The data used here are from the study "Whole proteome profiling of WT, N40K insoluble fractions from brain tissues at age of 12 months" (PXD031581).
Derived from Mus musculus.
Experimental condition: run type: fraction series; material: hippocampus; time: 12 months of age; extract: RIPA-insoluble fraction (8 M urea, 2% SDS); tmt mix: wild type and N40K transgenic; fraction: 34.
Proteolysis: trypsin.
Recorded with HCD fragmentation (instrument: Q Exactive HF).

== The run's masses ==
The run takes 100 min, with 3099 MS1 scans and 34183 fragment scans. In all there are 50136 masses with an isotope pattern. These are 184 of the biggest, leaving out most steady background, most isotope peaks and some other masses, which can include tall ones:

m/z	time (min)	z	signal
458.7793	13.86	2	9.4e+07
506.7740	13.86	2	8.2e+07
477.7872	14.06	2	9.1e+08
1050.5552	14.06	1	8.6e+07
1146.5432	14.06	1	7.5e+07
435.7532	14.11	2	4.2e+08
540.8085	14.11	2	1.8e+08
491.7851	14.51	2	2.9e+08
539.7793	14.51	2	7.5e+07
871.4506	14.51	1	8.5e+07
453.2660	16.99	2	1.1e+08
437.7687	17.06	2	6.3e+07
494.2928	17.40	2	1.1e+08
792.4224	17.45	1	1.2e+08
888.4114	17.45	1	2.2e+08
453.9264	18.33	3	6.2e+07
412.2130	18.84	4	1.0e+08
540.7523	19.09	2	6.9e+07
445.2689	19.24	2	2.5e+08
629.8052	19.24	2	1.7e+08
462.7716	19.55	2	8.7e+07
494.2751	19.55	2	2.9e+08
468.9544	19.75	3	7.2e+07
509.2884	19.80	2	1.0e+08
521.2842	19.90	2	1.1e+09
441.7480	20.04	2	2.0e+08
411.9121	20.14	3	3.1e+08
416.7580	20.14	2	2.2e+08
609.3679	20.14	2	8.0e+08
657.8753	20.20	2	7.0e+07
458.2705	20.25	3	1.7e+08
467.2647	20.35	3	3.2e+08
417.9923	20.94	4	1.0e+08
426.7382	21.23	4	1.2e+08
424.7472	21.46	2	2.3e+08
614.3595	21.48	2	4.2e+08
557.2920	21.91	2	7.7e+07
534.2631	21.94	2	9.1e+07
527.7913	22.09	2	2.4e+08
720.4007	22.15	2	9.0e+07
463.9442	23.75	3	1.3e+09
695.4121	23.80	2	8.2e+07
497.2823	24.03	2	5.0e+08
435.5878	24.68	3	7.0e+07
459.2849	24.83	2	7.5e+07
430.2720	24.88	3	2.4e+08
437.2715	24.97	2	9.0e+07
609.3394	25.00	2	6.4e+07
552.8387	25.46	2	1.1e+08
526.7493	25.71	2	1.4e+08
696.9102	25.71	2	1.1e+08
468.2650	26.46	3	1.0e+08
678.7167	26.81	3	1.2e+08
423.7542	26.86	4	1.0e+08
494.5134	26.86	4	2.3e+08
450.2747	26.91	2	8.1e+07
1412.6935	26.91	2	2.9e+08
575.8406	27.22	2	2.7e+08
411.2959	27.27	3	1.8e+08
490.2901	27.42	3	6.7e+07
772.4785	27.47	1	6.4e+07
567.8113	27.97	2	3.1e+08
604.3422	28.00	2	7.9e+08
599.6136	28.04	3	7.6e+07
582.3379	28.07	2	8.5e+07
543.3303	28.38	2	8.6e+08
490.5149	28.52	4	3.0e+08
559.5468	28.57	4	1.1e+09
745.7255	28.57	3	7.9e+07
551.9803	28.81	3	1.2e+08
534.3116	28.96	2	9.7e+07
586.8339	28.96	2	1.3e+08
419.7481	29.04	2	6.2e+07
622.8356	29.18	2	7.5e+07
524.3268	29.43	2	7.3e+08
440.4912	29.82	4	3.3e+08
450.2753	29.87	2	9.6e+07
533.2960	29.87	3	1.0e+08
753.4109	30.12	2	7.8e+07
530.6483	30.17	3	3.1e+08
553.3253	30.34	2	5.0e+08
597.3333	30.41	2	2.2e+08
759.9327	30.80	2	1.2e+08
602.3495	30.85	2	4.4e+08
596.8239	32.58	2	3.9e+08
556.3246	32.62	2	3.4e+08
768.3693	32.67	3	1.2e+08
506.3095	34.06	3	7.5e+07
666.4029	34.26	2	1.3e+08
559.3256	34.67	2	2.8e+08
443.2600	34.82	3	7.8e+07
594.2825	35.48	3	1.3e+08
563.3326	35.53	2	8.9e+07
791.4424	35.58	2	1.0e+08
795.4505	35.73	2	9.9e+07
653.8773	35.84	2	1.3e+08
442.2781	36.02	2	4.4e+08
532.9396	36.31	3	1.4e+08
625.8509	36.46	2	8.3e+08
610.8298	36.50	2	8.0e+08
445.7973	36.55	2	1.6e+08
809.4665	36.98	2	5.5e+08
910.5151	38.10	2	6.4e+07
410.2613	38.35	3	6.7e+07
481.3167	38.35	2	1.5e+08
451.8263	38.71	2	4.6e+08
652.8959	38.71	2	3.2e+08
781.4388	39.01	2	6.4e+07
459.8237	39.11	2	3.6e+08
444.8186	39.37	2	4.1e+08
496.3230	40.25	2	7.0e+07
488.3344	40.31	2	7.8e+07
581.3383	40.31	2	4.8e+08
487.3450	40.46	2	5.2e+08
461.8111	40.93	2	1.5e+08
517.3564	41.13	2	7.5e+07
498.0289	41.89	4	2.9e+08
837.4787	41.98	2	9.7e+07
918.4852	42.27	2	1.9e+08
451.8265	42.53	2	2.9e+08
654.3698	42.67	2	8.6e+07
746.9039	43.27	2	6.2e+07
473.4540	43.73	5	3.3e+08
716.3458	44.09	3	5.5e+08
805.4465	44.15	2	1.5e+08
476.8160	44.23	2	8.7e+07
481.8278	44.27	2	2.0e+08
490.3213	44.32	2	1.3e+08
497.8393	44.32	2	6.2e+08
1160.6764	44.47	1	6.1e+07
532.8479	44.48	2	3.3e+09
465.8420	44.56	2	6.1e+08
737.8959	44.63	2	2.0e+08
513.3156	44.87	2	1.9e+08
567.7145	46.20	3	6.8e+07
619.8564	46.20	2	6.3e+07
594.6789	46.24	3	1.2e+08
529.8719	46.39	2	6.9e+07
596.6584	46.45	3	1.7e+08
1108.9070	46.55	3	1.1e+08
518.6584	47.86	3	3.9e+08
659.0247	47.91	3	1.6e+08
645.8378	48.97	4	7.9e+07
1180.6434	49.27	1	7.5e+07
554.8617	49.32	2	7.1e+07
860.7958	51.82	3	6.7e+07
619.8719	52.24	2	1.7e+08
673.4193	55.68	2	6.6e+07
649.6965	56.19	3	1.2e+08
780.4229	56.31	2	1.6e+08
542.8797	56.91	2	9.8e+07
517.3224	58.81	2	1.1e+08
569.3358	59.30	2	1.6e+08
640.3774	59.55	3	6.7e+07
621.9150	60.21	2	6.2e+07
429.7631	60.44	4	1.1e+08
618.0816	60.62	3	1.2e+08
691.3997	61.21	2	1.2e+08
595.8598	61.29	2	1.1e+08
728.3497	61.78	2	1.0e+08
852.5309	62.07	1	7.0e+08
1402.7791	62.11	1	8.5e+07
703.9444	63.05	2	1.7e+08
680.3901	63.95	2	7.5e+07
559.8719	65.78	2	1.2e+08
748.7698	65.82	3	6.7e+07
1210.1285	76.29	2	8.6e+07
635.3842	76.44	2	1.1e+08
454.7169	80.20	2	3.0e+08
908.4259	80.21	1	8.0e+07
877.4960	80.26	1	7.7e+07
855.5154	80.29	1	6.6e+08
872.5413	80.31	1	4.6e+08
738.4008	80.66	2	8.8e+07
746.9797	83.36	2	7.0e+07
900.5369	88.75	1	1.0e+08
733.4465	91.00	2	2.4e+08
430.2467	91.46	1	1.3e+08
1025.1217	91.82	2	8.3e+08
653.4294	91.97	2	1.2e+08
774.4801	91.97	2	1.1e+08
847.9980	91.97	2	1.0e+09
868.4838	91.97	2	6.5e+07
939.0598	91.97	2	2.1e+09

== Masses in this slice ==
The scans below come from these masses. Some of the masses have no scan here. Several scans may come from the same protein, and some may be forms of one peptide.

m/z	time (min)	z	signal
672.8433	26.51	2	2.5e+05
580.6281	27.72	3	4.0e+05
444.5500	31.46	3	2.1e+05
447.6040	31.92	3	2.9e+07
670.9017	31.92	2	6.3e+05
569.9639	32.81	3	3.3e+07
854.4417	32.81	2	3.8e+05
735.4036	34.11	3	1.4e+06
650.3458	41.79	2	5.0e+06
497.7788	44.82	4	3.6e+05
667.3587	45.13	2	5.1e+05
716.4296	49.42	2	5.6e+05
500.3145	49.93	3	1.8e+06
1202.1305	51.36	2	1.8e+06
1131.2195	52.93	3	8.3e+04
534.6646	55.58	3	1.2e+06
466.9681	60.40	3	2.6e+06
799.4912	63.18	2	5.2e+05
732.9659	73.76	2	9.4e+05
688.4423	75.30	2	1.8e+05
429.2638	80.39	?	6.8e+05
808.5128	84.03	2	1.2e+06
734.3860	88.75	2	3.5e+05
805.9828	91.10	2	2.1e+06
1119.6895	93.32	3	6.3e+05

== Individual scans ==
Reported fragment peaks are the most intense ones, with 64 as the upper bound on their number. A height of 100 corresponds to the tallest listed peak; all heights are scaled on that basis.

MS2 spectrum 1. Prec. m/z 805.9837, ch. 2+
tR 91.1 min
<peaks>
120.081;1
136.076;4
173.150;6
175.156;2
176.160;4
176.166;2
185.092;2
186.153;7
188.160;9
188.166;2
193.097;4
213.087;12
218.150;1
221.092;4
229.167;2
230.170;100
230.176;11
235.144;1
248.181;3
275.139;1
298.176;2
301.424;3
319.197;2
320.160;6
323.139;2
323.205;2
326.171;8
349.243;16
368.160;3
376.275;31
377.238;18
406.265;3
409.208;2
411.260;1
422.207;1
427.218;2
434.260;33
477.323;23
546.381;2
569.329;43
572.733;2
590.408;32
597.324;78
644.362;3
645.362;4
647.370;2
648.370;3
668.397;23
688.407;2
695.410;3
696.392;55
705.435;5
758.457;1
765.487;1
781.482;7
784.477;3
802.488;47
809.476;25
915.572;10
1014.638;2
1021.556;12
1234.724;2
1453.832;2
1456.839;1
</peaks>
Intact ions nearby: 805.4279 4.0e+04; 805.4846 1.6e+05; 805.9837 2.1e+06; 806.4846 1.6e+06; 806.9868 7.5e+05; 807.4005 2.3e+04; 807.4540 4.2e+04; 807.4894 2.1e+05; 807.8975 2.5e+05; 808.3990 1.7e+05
Ions assigned: 120.08 imm F; 136.08 imm Y; 185.09 int. PD-CO; 193.10 int. GY-CO; 213.09 int. PD; 221.09 int. GY; 230.17 cleaved tag; 320.16 int. GYV; 326.17 int. LPD; 349.24 a1; 376.28 y1; 377.24 b1; 406.27 a2; 427.22 int. PDIT; 434.26 b2; 477.32 y2; 569.33 a3; 590.41 y3; 597.32 b3; 668.40 a4; 688.41 y4-NH3; 696.39 b4; 705.44 y4; 781.48 a5; 784.48 y5-H2O; 802.49 y5; 809.48 b5; 915.57 y6; 1014.64 y7; 1021.56 b7; 1234.72 y9
First choice: (tmt)-FGYVLPDITK(tmt) - confident

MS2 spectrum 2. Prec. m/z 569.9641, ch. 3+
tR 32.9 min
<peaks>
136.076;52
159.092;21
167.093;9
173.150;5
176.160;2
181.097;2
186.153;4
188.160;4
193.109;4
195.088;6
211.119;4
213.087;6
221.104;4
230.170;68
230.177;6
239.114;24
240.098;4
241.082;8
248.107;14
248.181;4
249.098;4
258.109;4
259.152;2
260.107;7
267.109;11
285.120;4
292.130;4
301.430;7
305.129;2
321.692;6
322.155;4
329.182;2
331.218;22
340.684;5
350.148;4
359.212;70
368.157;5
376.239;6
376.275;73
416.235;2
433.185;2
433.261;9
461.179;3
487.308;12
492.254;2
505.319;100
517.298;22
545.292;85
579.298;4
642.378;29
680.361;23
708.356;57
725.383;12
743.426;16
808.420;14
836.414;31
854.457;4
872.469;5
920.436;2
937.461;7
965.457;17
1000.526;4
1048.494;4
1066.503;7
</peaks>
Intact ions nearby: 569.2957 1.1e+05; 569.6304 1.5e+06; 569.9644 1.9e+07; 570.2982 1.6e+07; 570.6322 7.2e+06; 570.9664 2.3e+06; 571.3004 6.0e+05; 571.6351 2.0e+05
Ions assigned: 136.08 imm Y; 159.09 imm W; 211.12 int. TH-CO; 221.10 int. TH-H2O; 230.17 cleaved tag; 239.11 int. TH; 240.10 int. QE-H2O; 249.10 int. HE-H2O; 258.11 int. QE; 267.11 int. HE; 292.13 int. YQ; 321.69 y3^2; 322.16 int. WY-CO; 331.22 a1; 350.15 int. WY; 359.21 b1; 368.16 int. ETH; 376.28 y1; 487.31 y2-H2O; 492.25 y6-NH3^2; 505.32 y2; 517.30 a2; 545.29 b2; 642.38 y3; 680.36 a3; 708.36 b3; 743.43 y4; 808.42 a4; 836.41 b4; 854.46 y5-H2O; 872.47 y5; 937.46 a5; 965.46 b5; 1000.53 y6; 1048.49 b6-H2O; 1066.50 b6
First choice: (tmt)-EWYQETHEK(tmt) - confident

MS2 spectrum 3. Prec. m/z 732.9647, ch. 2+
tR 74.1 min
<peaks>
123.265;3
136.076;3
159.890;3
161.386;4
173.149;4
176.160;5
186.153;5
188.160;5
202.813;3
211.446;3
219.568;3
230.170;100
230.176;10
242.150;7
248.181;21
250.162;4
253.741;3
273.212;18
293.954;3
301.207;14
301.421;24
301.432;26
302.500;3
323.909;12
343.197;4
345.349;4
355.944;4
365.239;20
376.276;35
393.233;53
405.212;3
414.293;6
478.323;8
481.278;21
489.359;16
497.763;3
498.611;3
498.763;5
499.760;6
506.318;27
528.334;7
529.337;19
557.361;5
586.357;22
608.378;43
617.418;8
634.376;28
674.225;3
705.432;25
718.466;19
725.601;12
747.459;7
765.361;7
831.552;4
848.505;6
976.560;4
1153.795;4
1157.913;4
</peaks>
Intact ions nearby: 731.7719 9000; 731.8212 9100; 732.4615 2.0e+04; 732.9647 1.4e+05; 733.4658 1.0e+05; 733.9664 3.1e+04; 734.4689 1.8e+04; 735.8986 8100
Ions assigned: 136.08 imm Y; 230.17 cleaved tag; 343.20 int. QLT; 365.24 a1; 376.28 y1; 393.23 b1; 478.32 a2; 489.36 y2; 506.32 b2; 528.33 y7-NH3^2; 617.42 y3; 634.38 b3; 718.47 y4; 747.46 b4; 831.55 y5; 848.51 b5; 976.56 b6
First choice: (tmt)-YIQLTQLK(tmt) - confident

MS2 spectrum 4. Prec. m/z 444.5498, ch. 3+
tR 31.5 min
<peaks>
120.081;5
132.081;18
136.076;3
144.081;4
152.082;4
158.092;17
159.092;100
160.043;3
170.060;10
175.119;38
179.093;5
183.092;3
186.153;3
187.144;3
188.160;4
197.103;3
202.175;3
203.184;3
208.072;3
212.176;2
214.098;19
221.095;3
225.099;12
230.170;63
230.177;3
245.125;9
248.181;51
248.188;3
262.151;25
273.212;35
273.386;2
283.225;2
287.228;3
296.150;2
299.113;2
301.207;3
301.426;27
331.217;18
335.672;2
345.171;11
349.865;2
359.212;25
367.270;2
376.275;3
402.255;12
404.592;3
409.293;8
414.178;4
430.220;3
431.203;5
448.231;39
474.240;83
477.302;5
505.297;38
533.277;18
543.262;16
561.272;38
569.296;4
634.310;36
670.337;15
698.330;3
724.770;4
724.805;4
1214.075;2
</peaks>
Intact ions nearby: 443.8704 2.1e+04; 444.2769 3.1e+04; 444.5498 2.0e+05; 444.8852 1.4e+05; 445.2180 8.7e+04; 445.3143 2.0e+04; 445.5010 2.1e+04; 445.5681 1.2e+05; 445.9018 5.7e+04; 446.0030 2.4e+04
Ions assigned: 158.09 y1-NH3; 159.09 imm W; 175.12 y1; 197.10 int. SH-CO; 225.10 int. SH; 230.17 cleaved tag; 245.13 y2-NH3; 262.15 y2; 331.22 a1; 359.21 b1; 430.22 y3-H2O; 431.20 y3-NH3; 448.23 y3; 474.24 b2; 533.28 a3; 543.26 b3-H2O; 561.27 b3; 634.31 y4; 670.34 a4; 698.33 b4
First choice: (tmt)-EDSHWWSR - confident

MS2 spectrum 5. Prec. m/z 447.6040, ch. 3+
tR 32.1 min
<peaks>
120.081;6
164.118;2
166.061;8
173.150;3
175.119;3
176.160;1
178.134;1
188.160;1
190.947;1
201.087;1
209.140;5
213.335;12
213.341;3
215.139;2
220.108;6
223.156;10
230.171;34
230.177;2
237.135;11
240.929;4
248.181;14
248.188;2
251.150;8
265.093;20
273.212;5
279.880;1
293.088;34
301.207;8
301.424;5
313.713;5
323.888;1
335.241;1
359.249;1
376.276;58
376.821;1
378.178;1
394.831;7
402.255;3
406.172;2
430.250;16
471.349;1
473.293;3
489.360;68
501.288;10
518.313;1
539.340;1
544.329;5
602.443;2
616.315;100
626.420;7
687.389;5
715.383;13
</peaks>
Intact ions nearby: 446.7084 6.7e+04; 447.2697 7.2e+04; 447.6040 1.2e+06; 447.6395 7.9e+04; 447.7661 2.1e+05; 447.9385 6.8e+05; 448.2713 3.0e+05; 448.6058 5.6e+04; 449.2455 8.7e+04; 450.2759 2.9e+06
Ions assigned: 201.09 int. EA; 209.14 int. VH-CO; 223.16 int. HL-CO; 230.17 cleaved tag; 237.14 int. VH; 251.15 int. HL; 273.21 a1; 301.21 b1; 313.71 y3^2; 359.25 y1-NH3; 376.28 y1; 402.26 a2; 430.25 b2; 471.35 y2-H2O; 473.29 a3; 489.36 y2; 501.29 b3; 616.32 b4; 626.42 y3; 687.39 a5; 715.38 b5
First choice: (tmt)-AEADVHLK(tmt) - confident

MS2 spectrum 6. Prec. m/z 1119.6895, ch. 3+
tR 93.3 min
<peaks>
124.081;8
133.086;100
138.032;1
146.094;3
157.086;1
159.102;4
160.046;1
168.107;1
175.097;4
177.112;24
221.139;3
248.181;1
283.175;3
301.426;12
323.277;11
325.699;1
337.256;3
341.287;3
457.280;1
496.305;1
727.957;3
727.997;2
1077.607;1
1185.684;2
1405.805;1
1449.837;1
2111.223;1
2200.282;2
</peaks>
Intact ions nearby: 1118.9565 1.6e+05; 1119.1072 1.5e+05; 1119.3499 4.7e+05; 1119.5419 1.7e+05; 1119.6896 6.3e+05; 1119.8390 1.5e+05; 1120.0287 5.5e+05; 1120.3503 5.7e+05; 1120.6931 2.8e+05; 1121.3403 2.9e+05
Ions assigned: nothing assigned
First choice: no reliable match

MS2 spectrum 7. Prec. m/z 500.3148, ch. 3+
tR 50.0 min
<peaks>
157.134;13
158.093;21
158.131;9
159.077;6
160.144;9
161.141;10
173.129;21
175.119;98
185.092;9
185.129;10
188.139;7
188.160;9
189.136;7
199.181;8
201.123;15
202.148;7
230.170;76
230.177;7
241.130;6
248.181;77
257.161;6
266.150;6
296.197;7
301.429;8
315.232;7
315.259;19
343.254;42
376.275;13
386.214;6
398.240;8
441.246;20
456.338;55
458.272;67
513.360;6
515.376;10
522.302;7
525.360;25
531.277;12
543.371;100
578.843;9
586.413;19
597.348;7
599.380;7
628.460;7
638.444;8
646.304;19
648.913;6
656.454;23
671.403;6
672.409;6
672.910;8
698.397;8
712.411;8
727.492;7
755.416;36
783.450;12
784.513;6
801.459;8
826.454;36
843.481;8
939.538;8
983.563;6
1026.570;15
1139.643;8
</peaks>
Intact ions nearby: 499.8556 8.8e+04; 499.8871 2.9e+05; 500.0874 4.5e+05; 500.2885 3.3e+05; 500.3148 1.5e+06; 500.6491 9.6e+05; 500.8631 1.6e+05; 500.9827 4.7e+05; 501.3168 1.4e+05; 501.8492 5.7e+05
Ions assigned: 157.13 int. IA-CO; 158.09 y1-NH3; 159.08 int. GT; 173.13 int. LS-CO; 175.12 y1; 185.09 int. PS; 185.13 int. IA; 201.12 int. LS; 230.17 cleaved tag; 257.16 y2-NH3; 315.26 a1; 343.25 b1; 386.21 int. AGTR; 441.25 y4-NH3; 456.34 b2; 458.27 y4; 515.38 a3; 522.30 y10^2; 525.36 b3-H2O; 543.37 b3; 578.84 y11^2; 597.35 y5-NH3; 628.46 a4; 638.44 b4-H2O; 656.45 b4; 698.40 y6-NH3; 727.49 b5; 755.42 y7-NH3; 784.51 b6; 826.45 y8-NH3; 843.48 y8; 939.54 y9-NH3; 1026.57 y10-NH3
First choice: (tmt)-LLSIAGTRPSVR - confident

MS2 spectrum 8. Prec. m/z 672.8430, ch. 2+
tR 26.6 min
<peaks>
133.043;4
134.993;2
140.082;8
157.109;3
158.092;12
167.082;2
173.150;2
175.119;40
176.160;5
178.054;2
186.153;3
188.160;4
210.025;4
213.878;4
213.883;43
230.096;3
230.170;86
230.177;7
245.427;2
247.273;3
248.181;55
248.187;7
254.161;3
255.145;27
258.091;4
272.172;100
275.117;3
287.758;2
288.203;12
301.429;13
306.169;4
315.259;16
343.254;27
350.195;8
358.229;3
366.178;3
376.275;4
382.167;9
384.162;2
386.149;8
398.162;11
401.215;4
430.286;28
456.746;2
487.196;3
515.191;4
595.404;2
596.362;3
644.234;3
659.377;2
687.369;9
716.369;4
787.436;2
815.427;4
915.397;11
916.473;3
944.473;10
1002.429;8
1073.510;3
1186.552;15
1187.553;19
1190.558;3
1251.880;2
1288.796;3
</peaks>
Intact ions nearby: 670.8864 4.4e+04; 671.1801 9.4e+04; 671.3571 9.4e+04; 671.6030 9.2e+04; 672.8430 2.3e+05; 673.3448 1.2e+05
Ions assigned: 133.04 imm C(cam); 157.11 y1-H2O; 158.09 y1-NH3; 175.12 y1; 230.10 int. PC(cam)-CO; 230.17 cleaved tag; 254.16 y2-H2O; 255.15 y2-NH3; 258.09 int. PC(cam); 272.17 y2; 315.26 a1; 343.25 b1; 386.15 int. PC(cam)Q; 401.22 y3; 430.29 b2; 515.19 int. PC(cam)QE; 644.23 int. PC(cam)QEE; 659.38 a4; 687.37 b4; 787.44 a5; 815.43 b5; 915.40 y7; 916.47 a6; 944.47 b6; 1002.43 y8; 1073.51 b7
First choice: (tmt)-LSPC(cam)QEEPR - confident

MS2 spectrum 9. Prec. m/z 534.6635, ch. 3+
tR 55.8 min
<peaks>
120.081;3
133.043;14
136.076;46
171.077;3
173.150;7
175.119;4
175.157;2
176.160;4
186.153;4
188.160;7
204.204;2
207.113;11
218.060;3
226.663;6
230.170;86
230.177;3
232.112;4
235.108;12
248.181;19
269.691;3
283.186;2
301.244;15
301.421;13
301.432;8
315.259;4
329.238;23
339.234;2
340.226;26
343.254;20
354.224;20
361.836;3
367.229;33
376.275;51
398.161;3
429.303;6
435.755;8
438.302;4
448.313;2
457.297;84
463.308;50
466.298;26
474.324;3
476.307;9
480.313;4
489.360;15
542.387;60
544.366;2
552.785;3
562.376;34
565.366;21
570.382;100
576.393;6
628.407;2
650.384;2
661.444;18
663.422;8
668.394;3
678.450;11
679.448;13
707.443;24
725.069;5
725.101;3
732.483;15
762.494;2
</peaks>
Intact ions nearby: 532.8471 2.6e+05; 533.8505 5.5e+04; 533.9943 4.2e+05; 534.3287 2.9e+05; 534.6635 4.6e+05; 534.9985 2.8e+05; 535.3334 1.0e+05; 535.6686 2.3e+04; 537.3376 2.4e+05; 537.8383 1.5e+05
Ions assigned: 136.08 imm Y; 207.11 int. YA-CO; 230.17 cleaved tag; 235.11 int. YA; 315.26 a1; 343.25 b1; 354.22 b4^2; 376.28 y1; 429.30 a2; 435.76 b5^2; 457.30 b2; 463.31 y2; 542.39 a3; 544.37 y3-H2O; 562.38 y3; 570.38 b3; 661.44 y4; 679.45 a4; 707.44 b4; 732.48 y5
First choice: (tmt)-LNLHYAVVSK(tmt) - confident

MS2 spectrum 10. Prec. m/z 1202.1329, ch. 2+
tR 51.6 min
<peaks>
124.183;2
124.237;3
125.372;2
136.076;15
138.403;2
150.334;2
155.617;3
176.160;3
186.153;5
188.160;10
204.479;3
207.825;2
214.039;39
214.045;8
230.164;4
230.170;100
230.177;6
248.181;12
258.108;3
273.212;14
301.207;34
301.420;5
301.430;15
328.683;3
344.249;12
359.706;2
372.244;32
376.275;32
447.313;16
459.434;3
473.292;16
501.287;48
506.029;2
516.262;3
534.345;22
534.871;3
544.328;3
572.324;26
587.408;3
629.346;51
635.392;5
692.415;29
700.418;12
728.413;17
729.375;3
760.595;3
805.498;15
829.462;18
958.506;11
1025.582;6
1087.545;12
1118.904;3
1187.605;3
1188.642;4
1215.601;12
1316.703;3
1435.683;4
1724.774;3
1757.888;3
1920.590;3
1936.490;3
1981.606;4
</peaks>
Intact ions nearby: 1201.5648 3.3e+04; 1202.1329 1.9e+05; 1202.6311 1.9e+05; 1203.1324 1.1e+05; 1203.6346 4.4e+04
Ions assigned: 136.08 imm Y; 230.17 cleaved tag; 258.11 int. EQ; 273.21 a1; 301.21 b1; 344.25 a2; 372.24 b2; 376.28 y1; 447.31 y2; 473.29 a3; 501.29 b3; 534.35 y3; 544.33 a4; 572.32 b4; 629.35 b5; 635.39 y4; 692.42 y5; 700.42 a6; 728.41 b6; 805.50 y6; 829.46 b7; 958.51 b8; 1025.58 y8; 1087.55 b9; 1187.61 a10; 1188.64 y9; 1215.60 b10; 1316.70 y10; 1435.68 b12; 1757.89 y14-NH3
First choice: (tmt)-AAEAGVTEEQYGYLGTSAK(tmt) - confident

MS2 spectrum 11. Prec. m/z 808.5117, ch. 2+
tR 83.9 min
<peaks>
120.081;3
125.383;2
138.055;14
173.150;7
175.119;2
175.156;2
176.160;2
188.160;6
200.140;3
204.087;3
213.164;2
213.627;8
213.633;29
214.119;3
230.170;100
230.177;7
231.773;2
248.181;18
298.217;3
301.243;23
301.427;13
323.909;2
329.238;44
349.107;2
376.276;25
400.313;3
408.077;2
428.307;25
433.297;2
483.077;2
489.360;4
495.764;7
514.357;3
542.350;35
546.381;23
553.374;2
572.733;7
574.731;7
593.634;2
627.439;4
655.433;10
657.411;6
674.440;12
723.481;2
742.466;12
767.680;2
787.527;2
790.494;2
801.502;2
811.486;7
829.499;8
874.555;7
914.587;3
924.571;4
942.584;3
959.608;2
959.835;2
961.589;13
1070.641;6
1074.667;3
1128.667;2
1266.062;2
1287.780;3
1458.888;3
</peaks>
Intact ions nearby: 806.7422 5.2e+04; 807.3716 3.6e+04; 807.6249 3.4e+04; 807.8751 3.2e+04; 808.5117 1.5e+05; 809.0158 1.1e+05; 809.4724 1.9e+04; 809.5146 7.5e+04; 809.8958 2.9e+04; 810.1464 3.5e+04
Ions assigned: 214.12 int. VN; 230.17 cleaved tag; 301.24 a1; 329.24 b1; 376.28 y1; 400.31 a2; 428.31 b2; 489.36 y2; 514.36 a3; 542.35 b3; 546.38 y3; 627.44 a4; 655.43 b4; 657.41 y4-NH3; 674.44 y4; 742.47 b5; 787.53 y5; 801.50 a6; 811.49 b6-H2O; 829.50 b6; 874.56 y6; 914.59 a7; 924.57 b7-H2O; 942.58 b7; 961.59 y7; 1070.64 b8; 1074.67 y8; 1287.78 y10
First choice: (tmt)-VVNISSLQGLK(tmt) - confident

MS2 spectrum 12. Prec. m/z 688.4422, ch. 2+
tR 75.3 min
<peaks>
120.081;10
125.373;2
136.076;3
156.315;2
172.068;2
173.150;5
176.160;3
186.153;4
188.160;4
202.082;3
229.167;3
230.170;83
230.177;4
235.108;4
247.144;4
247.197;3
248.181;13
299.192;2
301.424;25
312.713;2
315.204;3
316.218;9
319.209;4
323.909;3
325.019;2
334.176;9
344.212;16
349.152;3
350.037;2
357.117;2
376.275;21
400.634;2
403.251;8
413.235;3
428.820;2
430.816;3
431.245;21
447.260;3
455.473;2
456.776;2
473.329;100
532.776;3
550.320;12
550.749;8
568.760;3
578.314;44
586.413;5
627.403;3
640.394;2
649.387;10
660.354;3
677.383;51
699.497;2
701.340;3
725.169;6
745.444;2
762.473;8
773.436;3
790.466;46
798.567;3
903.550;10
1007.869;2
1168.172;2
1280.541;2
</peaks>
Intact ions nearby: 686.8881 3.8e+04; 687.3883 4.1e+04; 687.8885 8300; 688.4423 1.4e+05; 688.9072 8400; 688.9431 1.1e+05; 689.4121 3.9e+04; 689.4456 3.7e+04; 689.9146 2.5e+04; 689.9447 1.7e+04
Ions assigned: 120.08 imm F; 230.17 cleaved tag; 235.11 int. SF; 247.14 int. FV; 316.22 a1; 334.18 int. SFV; 344.21 b1; 376.28 y1; 403.25 a2; 413.24 b2-H2O; 431.25 b2; 447.26 int. SFVL; 473.33 y2; 550.32 a3; 578.31 b3; 586.41 y3; 649.39 a4; 660.35 b4-NH3; 677.38 b4; 699.50 y4; 762.47 a5; 773.44 b5-NH3; 790.47 b5; 798.57 y5; 903.55 b6
First choice: (tmt)-NSFVLIPK(tmt) - confident

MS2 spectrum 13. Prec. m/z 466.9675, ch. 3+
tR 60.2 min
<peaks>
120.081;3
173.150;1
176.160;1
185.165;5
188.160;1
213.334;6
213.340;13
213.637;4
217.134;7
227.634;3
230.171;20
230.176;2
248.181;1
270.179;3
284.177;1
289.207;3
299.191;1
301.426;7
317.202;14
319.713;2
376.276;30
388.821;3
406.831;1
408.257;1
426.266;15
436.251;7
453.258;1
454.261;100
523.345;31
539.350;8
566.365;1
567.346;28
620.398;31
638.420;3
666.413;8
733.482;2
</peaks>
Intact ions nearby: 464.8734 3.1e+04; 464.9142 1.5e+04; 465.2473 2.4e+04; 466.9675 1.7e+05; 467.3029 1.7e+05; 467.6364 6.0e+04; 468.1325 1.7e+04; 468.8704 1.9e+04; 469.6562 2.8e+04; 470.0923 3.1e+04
Ions assigned: 120.08 imm F; 227.63 b2^2; 230.17 cleaved tag; 284.18 b3^2; 289.21 a1; 317.20 b1; 376.28 y1; 426.27 a2; 436.25 b2-H2O; 454.26 b2; 523.35 y2; 539.35 a3; 567.35 b3; 620.40 y3; 638.42 a4; 666.41 b4; 733.48 y4
First choice: (tmt)-SHIVIPFK(tmt) - confident

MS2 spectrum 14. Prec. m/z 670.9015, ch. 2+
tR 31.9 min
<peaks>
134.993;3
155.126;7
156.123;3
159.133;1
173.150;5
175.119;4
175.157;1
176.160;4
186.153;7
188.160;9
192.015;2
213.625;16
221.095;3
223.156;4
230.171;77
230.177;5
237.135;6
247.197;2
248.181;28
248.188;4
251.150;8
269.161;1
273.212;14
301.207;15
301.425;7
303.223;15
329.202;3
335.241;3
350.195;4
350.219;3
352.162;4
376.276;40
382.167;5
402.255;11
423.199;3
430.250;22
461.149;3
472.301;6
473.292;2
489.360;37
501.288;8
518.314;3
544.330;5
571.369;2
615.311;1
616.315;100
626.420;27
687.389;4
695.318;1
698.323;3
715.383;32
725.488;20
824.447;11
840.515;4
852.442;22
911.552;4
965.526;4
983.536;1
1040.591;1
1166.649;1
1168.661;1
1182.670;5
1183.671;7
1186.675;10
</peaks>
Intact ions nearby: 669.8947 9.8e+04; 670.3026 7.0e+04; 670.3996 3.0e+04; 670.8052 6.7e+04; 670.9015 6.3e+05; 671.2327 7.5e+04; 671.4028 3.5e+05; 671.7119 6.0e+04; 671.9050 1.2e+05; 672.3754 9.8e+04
Same neutral mass as scan 5, in a different charge state and at about the same time. Recurring here: that scan's b1, b2, b3, b4, b5, y1, y2 and y3.
Ions assigned: 223.16 int. HL-CO; 230.17 cleaved tag; 237.14 int. VH; 251.15 int. HL; 273.21 a1; 301.21 b1; 350.22 int. VHL; 352.16 int. DVH; 376.28 y1; 402.26 a2; 423.20 int. ADVH; 430.25 b2; 473.29 a3; 489.36 y2; 501.29 b3; 616.32 b4; 626.42 y3; 687.39 a5; 715.38 b5; 725.49 y4; 824.45 a6; 840.52 y5; 852.44 b6; 911.55 y6; 965.53 b7; 1040.59 y7
First choice: (tmt)-AEADVHLK(tmt) - confident

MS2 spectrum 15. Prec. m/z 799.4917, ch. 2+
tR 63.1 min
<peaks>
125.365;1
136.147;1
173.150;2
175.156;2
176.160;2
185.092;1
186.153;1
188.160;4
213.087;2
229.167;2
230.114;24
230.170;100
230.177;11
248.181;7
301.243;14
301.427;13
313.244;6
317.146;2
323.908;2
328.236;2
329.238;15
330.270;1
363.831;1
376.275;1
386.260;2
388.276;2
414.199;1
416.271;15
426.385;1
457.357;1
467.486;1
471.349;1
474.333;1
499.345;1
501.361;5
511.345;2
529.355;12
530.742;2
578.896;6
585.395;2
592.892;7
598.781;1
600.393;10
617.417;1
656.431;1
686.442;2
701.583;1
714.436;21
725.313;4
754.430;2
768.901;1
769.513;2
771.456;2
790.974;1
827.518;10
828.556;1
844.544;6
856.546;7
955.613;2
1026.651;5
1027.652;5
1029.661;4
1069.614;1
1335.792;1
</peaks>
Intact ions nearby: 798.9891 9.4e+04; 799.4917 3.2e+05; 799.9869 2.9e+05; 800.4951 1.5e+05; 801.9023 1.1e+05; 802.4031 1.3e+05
Ions assigned: 213.09 y2-NH3; 230.11 y2; 230.17 cleaved tag; 301.24 a1; 317.15 y3; 329.24 b1; 388.28 a2; 414.20 y4; 416.27 b2; 501.36 a3; 511.35 b3-H2O; 529.36 b3; 585.40 int. NLK(tmt); 592.89 b7^2; 600.39 b4; 656.43 int. ANLK(tmt); 686.44 a5; 714.44 b5; 754.43 y5-NH3; 771.46 y5; 790.97 parent-NH3^2; 827.52 b6; 1069.61 y8
First choice: (tmt)-VSLANLK(tmt)PSPN - confident

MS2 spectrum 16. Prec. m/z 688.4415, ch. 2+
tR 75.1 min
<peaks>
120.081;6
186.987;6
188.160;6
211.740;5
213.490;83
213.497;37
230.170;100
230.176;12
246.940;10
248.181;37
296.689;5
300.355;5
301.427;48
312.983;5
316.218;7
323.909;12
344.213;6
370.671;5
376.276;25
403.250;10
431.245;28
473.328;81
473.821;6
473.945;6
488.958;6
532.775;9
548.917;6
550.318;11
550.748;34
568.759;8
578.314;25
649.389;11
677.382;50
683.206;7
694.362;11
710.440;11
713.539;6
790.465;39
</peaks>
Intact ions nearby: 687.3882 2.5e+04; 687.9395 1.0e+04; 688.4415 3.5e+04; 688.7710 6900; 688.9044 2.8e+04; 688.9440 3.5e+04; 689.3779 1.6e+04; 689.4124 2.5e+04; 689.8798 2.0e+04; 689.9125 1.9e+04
Same precursor as scan 12 and at about the same time. The peaks in common include that scan's b1, b2, b3, b4, b5, y1 and y2.
Ions assigned: 120.08 imm F; 230.17 cleaved tag; 316.22 a1; 344.21 b1; 376.28 y1; 403.25 a2; 431.25 b2; 473.33 y2; 550.32 a3; 578.31 b3; 649.39 a4; 677.38 b4; 790.47 b5
First choice: (tmt)-NSFVLIPK(tmt) - confident

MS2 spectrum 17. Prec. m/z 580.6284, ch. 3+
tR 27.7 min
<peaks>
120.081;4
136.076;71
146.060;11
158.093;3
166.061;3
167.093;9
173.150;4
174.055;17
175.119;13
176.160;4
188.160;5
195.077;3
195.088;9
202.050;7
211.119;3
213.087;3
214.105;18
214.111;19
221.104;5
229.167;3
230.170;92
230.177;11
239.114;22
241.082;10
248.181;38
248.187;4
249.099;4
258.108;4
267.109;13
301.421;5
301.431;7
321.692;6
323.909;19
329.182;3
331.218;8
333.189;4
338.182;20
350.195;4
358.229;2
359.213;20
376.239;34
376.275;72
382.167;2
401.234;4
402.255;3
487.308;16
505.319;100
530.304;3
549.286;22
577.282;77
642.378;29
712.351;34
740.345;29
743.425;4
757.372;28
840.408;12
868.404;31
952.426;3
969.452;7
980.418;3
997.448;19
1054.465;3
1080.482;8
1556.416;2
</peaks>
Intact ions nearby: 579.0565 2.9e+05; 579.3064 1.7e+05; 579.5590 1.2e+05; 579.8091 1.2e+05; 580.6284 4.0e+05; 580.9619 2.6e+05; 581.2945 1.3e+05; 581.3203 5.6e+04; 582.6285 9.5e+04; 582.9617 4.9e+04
Compared with scan 2, this peptide measures about 31.99 Da heavier. The peaks in common include scan 2's b1, y1, y2, y3, y3^2 and y4. Shifted by that mass: scan 2's b2 to 577.28, b3 to 740.35, b4 to 868.40, b5 to 997.45.
Ions assigned: 136.08 imm Y; 211.12 int. TH-CO; 221.10 int. TH-H2O; 230.17 cleaved tag; 239.11 int. TH; 249.10 int. HE-H2O; 258.11 int. QE; 267.11 int. HE; 321.69 y3^2; 331.22 a1; 359.21 b1; 376.28 y1; 487.31 y2-H2O; 505.32 y2; 549.29 a2; 577.28 b2; 642.38 y3; 712.35 a3; 740.35 b3; 743.43 y4; 840.41 a4; 868.40 b4; 969.45 a5; 980.42 b5-NH3; 997.45 b5; 1080.48 b6-H2O
First choice: (tmt)-EW(diox)YQETHEK(tmt) - fairly confident

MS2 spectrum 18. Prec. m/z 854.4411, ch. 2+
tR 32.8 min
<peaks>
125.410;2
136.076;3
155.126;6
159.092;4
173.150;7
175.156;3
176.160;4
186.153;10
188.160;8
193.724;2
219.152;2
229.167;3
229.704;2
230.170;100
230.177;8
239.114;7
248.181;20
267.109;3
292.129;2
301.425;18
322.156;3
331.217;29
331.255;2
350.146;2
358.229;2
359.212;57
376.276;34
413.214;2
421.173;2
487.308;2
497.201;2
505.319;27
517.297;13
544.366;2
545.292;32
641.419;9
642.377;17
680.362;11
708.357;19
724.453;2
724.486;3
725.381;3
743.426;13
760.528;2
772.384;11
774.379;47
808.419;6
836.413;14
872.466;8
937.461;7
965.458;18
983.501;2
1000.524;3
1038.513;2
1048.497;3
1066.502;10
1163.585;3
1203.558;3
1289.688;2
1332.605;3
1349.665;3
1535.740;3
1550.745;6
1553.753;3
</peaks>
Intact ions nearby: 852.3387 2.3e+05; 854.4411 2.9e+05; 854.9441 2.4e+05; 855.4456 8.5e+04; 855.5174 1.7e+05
Same neutral mass as scan 2, at another charge and at about the same time. Shared peaks include that scan's b5, b6, y1, y2, y3, y4, y5 and y6.
Ions assigned: 136.08 imm Y; 159.09 imm W; 230.17 cleaved tag; 239.11 int. TH; 267.11 int. HE; 292.13 int. YQ; 331.22 a1; 359.21 b1; 376.28 y1; 421.17 int. YQE; 487.31 y2-H2O; 497.20 int. ETHE; 505.32 y2; 517.30 a2; 545.29 b2; 642.38 y3; 680.36 a3; 708.36 b3; 743.43 y4; 808.42 a4; 836.41 b4; 872.47 y5; 937.46 a5; 965.46 b5; 983.50 y6-NH3; 1000.52 y6; 1038.51 a6; 1048.50 b6-H2O; 1066.50 b6; 1163.59 y7; 1203.56 b7; 1332.61 b8; 1349.67 y8
First choice: (tmt)-EWYQETHEK(tmt) - confident

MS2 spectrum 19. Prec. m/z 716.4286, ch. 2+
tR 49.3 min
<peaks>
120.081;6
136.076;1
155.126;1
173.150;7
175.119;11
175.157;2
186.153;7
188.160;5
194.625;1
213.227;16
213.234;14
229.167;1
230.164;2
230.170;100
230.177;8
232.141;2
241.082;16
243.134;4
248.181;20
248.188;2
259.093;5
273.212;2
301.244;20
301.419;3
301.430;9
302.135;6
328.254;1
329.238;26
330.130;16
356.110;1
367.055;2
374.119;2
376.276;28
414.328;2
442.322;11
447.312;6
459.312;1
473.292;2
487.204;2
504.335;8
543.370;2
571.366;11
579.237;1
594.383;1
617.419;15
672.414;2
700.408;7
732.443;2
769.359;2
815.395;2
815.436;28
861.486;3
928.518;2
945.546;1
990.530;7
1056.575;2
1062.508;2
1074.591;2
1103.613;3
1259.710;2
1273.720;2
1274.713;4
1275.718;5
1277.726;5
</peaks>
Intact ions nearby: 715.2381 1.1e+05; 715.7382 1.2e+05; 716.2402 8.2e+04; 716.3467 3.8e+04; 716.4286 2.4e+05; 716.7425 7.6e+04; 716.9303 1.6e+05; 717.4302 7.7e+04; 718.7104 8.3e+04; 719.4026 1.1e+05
Ions assigned: 230.17 cleaved tag; 301.24 a1; 329.24 b1; 356.11 int. EED-H2O; 374.12 int. EED; 376.28 y1; 414.33 a2; 442.32 b2; 487.20 int. LEED; 504.34 y2; 543.37 a3; 571.37 b3; 617.42 y3; 672.41 a4; 700.41 b4; 732.44 y4; 815.44 b5; 861.49 y5; 928.52 b6; 990.53 y6; 1056.58 b7; 1103.61 y7
First choice: (tmt)-VLEEDLQK(tmt) - confident

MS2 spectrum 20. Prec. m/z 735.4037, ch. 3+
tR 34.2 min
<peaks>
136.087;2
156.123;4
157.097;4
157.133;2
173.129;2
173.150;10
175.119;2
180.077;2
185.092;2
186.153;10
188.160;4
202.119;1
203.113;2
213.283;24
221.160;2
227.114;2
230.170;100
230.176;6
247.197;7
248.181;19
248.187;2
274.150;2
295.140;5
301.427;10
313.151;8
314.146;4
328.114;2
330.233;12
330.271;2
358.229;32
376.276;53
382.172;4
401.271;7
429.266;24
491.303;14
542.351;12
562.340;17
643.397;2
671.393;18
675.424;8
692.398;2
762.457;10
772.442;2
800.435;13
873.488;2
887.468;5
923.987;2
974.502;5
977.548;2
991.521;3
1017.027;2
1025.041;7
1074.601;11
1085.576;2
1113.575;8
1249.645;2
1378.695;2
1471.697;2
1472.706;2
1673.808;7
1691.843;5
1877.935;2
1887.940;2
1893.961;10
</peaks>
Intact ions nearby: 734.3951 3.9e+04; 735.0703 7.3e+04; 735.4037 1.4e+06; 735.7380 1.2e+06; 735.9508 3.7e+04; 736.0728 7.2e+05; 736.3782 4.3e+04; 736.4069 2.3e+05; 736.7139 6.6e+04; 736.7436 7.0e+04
Ions assigned: 157.10 int. PS-CO; 185.09 int. PS; 230.17 cleaved tag; 295.14 int. PSQ-H2O; 313.15 int. PSQ; 330.23 a1; 358.23 b1; 376.28 y1; 401.27 a2; 429.27 b2; 491.30 y2; 542.35 b3; 562.34 y3; 643.40 a4; 671.39 b4; 675.42 y4; 762.46 y5; 772.44 a5; 800.44 b5; 873.49 y6-NH3; 887.47 b6; 923.99 y15^2; 974.50 b7; 977.55 y7; 1074.60 y8; 1113.58 b8-NH3
First choice: (tmt)-QALEESSRPSQSLADK(tmt) - confident

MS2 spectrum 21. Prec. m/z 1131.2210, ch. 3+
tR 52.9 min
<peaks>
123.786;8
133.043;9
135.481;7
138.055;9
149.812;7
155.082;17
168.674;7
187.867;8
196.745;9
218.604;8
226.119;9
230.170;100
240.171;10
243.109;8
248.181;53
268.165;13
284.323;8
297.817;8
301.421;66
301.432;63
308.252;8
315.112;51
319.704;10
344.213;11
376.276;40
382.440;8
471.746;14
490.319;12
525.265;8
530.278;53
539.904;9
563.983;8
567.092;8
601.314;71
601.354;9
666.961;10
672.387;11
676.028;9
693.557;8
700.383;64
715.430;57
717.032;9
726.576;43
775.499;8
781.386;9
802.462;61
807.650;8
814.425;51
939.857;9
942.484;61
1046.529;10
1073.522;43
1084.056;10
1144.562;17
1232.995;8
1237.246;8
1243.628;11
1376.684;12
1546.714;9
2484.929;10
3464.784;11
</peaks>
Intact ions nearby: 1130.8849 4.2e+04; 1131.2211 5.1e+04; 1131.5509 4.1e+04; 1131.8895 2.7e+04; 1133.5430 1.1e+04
Ions assigned: 133.04 imm C(cam); 155.08 int. PG; 226.12 int. PQ; 230.17 cleaved tag; 243.11 int. NQ; 268.17 int. PGI; 315.11 int. C(cam)PG; 344.21 b1; 376.28 y1; 490.32 y2; 525.27 int. PGIAAD; 530.28 b3; 601.31 b4; 601.35 y3-NH3; 672.39 a5; 700.38 b5; 715.43 y4; 802.46 y5; 814.43 b6; 942.48 b7; 1073.52 b8; 1144.56 b9; 1243.63 b10; 1376.68 y11
First choice: (tmt)-NADAVNQMAVC(cam)PGIAADSPSSTSDSPQNK(tmt) selected as M+1 - confident

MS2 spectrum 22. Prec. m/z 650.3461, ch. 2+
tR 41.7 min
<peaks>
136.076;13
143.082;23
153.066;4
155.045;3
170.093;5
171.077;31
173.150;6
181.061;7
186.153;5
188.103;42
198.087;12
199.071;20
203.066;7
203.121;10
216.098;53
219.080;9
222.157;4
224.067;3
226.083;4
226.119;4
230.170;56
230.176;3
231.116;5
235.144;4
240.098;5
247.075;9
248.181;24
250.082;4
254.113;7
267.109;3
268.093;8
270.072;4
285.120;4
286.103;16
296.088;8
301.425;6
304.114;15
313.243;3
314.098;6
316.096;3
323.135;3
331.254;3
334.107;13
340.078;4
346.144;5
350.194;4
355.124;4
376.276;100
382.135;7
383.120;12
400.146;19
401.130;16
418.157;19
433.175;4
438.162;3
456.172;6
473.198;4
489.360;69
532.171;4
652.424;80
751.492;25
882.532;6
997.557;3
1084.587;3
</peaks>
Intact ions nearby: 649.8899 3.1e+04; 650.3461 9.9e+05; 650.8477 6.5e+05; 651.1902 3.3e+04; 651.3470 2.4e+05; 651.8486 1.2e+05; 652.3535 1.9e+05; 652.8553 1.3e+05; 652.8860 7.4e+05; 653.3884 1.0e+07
Ions assigned: 136.08 imm Y; 188.10 a2; 198.09 b2-H2O; 199.07 b2-NH3; 203.07 int. SD; 203.12 int. MV-CO; 216.10 b2; 219.08 int. DM-CO; 230.17 cleaved tag; 231.12 int. MV; 247.08 int. DM; 285.12 b3-H2O; 286.10 b3-NH3; 304.11 int. TSD; 316.10 int. SDM-H2O; 334.11 int. SDM; 346.14 int. DMV; 376.28 y1; 400.15 b4-H2O; 401.13 b4-NH3; 418.16 b4; 433.18 int. SDMV; 489.36 y2; 532.17 b5-NH3; 652.42 y3; 751.49 y4; 882.53 y5; 997.56 y6; 1084.59 y7
First choice: NTSDMVYLK(tmt) - confident

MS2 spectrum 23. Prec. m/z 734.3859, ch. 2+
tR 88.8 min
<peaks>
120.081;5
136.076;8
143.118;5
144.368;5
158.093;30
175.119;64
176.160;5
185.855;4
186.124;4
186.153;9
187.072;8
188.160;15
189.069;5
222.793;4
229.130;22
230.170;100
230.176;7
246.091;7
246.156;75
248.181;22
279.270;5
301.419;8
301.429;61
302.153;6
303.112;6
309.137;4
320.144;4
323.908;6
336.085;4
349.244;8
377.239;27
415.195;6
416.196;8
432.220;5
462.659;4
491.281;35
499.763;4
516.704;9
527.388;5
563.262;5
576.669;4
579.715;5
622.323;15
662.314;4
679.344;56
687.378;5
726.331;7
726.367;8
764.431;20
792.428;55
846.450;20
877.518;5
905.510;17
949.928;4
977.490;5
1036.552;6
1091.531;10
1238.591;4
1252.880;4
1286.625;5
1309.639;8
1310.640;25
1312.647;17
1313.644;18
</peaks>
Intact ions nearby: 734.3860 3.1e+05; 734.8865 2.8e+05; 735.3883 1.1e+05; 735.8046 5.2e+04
Ions assigned: 120.08 imm F; 158.09 y1-NH3; 175.12 y1; 187.07 int. GE; 189.07 int. MG; 229.13 y2-NH3; 230.17 cleaved tag; 246.09 int. NM; 246.16 y2; 302.15 int. MGL; 303.11 int. NMG; 349.24 a1; 377.24 b1; 415.20 y4-NH3; 416.20 int. NMGL; 432.22 y4; 491.28 b2; 563.26 y5; 622.32 b3; 662.31 b4-NH3; 679.34 b4; 764.43 a5; 792.43 b5; 846.45 y8; 877.52 a6; 905.51 b6; 977.49 y9; 1036.55 b7; 1091.53 y10
First choice: (tmt)-FNMGLLMGEAR - confident

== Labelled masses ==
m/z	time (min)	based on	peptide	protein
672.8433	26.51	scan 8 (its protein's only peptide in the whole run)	(tmt)-LSPC(cam)QEEPR	Frmpd1 (rests on one peptide)
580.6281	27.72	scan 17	(tmt)-EW(diox)YQETHEK(tmt)	Map1b
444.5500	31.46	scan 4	(tmt)-EDSHWWSR	Afg3l2
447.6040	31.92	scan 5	(tmt)-AEADVHLK(tmt)	Map1b
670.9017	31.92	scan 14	(tmt)-AEADVHLK(tmt)	Map1b
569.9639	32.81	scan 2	(tmt)-EWYQETHEK(tmt)	Map1b
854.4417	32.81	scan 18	(tmt)-EWYQETHEK(tmt)	Map1b
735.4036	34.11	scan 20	(tmt)-QALEESSRPSQSLADK(tmt)	Crocc2
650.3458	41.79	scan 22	NTSDMVYLK(tmt)	Dlg3
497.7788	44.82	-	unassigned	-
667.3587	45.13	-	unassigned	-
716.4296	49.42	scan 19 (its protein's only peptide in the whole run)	(tmt)-VLEEDLQK(tmt)	Nudt18 (rests on one peptide)
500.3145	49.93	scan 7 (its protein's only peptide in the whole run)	(tmt)-LLSIAGTRPSVR	Elp4 (rests on one peptide)
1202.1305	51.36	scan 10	(tmt)-AAEAGVTEEQYGYLGTSAK(tmt)	Map1b
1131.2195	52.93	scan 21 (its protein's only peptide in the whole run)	(tmt)-NADAVNQMAVC(cam)PGIAADSPSSTSDSPQNK(tmt) selected as M+1	Mpdz (rests on one peptide)
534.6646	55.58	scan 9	(tmt)-LNLHYAVVSK(tmt)	Qars1
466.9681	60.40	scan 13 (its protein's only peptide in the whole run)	(tmt)-SHIVIPFK(tmt)	Cdebp (rests on one peptide)
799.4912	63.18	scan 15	(tmt)-VSLANLK(tmt)PSPN	Mrpl15
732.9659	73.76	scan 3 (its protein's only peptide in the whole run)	(tmt)-YIQLTQLK(tmt)	Ttc9b (rests on one peptide)
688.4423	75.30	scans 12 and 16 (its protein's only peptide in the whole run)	(tmt)-NSFVLIPK(tmt)	Tprn (rests on one peptide)
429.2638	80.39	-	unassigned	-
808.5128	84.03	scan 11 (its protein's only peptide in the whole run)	(tmt)-VVNISSLQGLK(tmt)	Cbr3 (rests on one peptide)
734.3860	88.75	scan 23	(tmt)-FNMGLLMGEAR	Qars1
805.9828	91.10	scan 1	(tmt)-FGYVLPDITK(tmt)	Mrpl15
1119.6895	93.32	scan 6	unassigned	-

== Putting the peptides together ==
- Scans 1 and 15: 2 peptides of Large ribosomal subunit protein uL15m (Mrpl15, Q9CPR5). These scans cover residues 21-31 and 239-248 of its 295 residues.
- Scans 2, 5, 10, 14, 17 and 18: 3 peptides of Microtubule-associated protein 1B (Map1b, P14873). These scans cover residues 977-984, 1049-1067 and 2427-2435 of its 2464 residues.
- Scans 9 and 23: 2 peptides of Glutamine--tRNA ligase (Qars1, Q8BML9). These scans cover residues 144-154 and 487-496 of its 775 residues.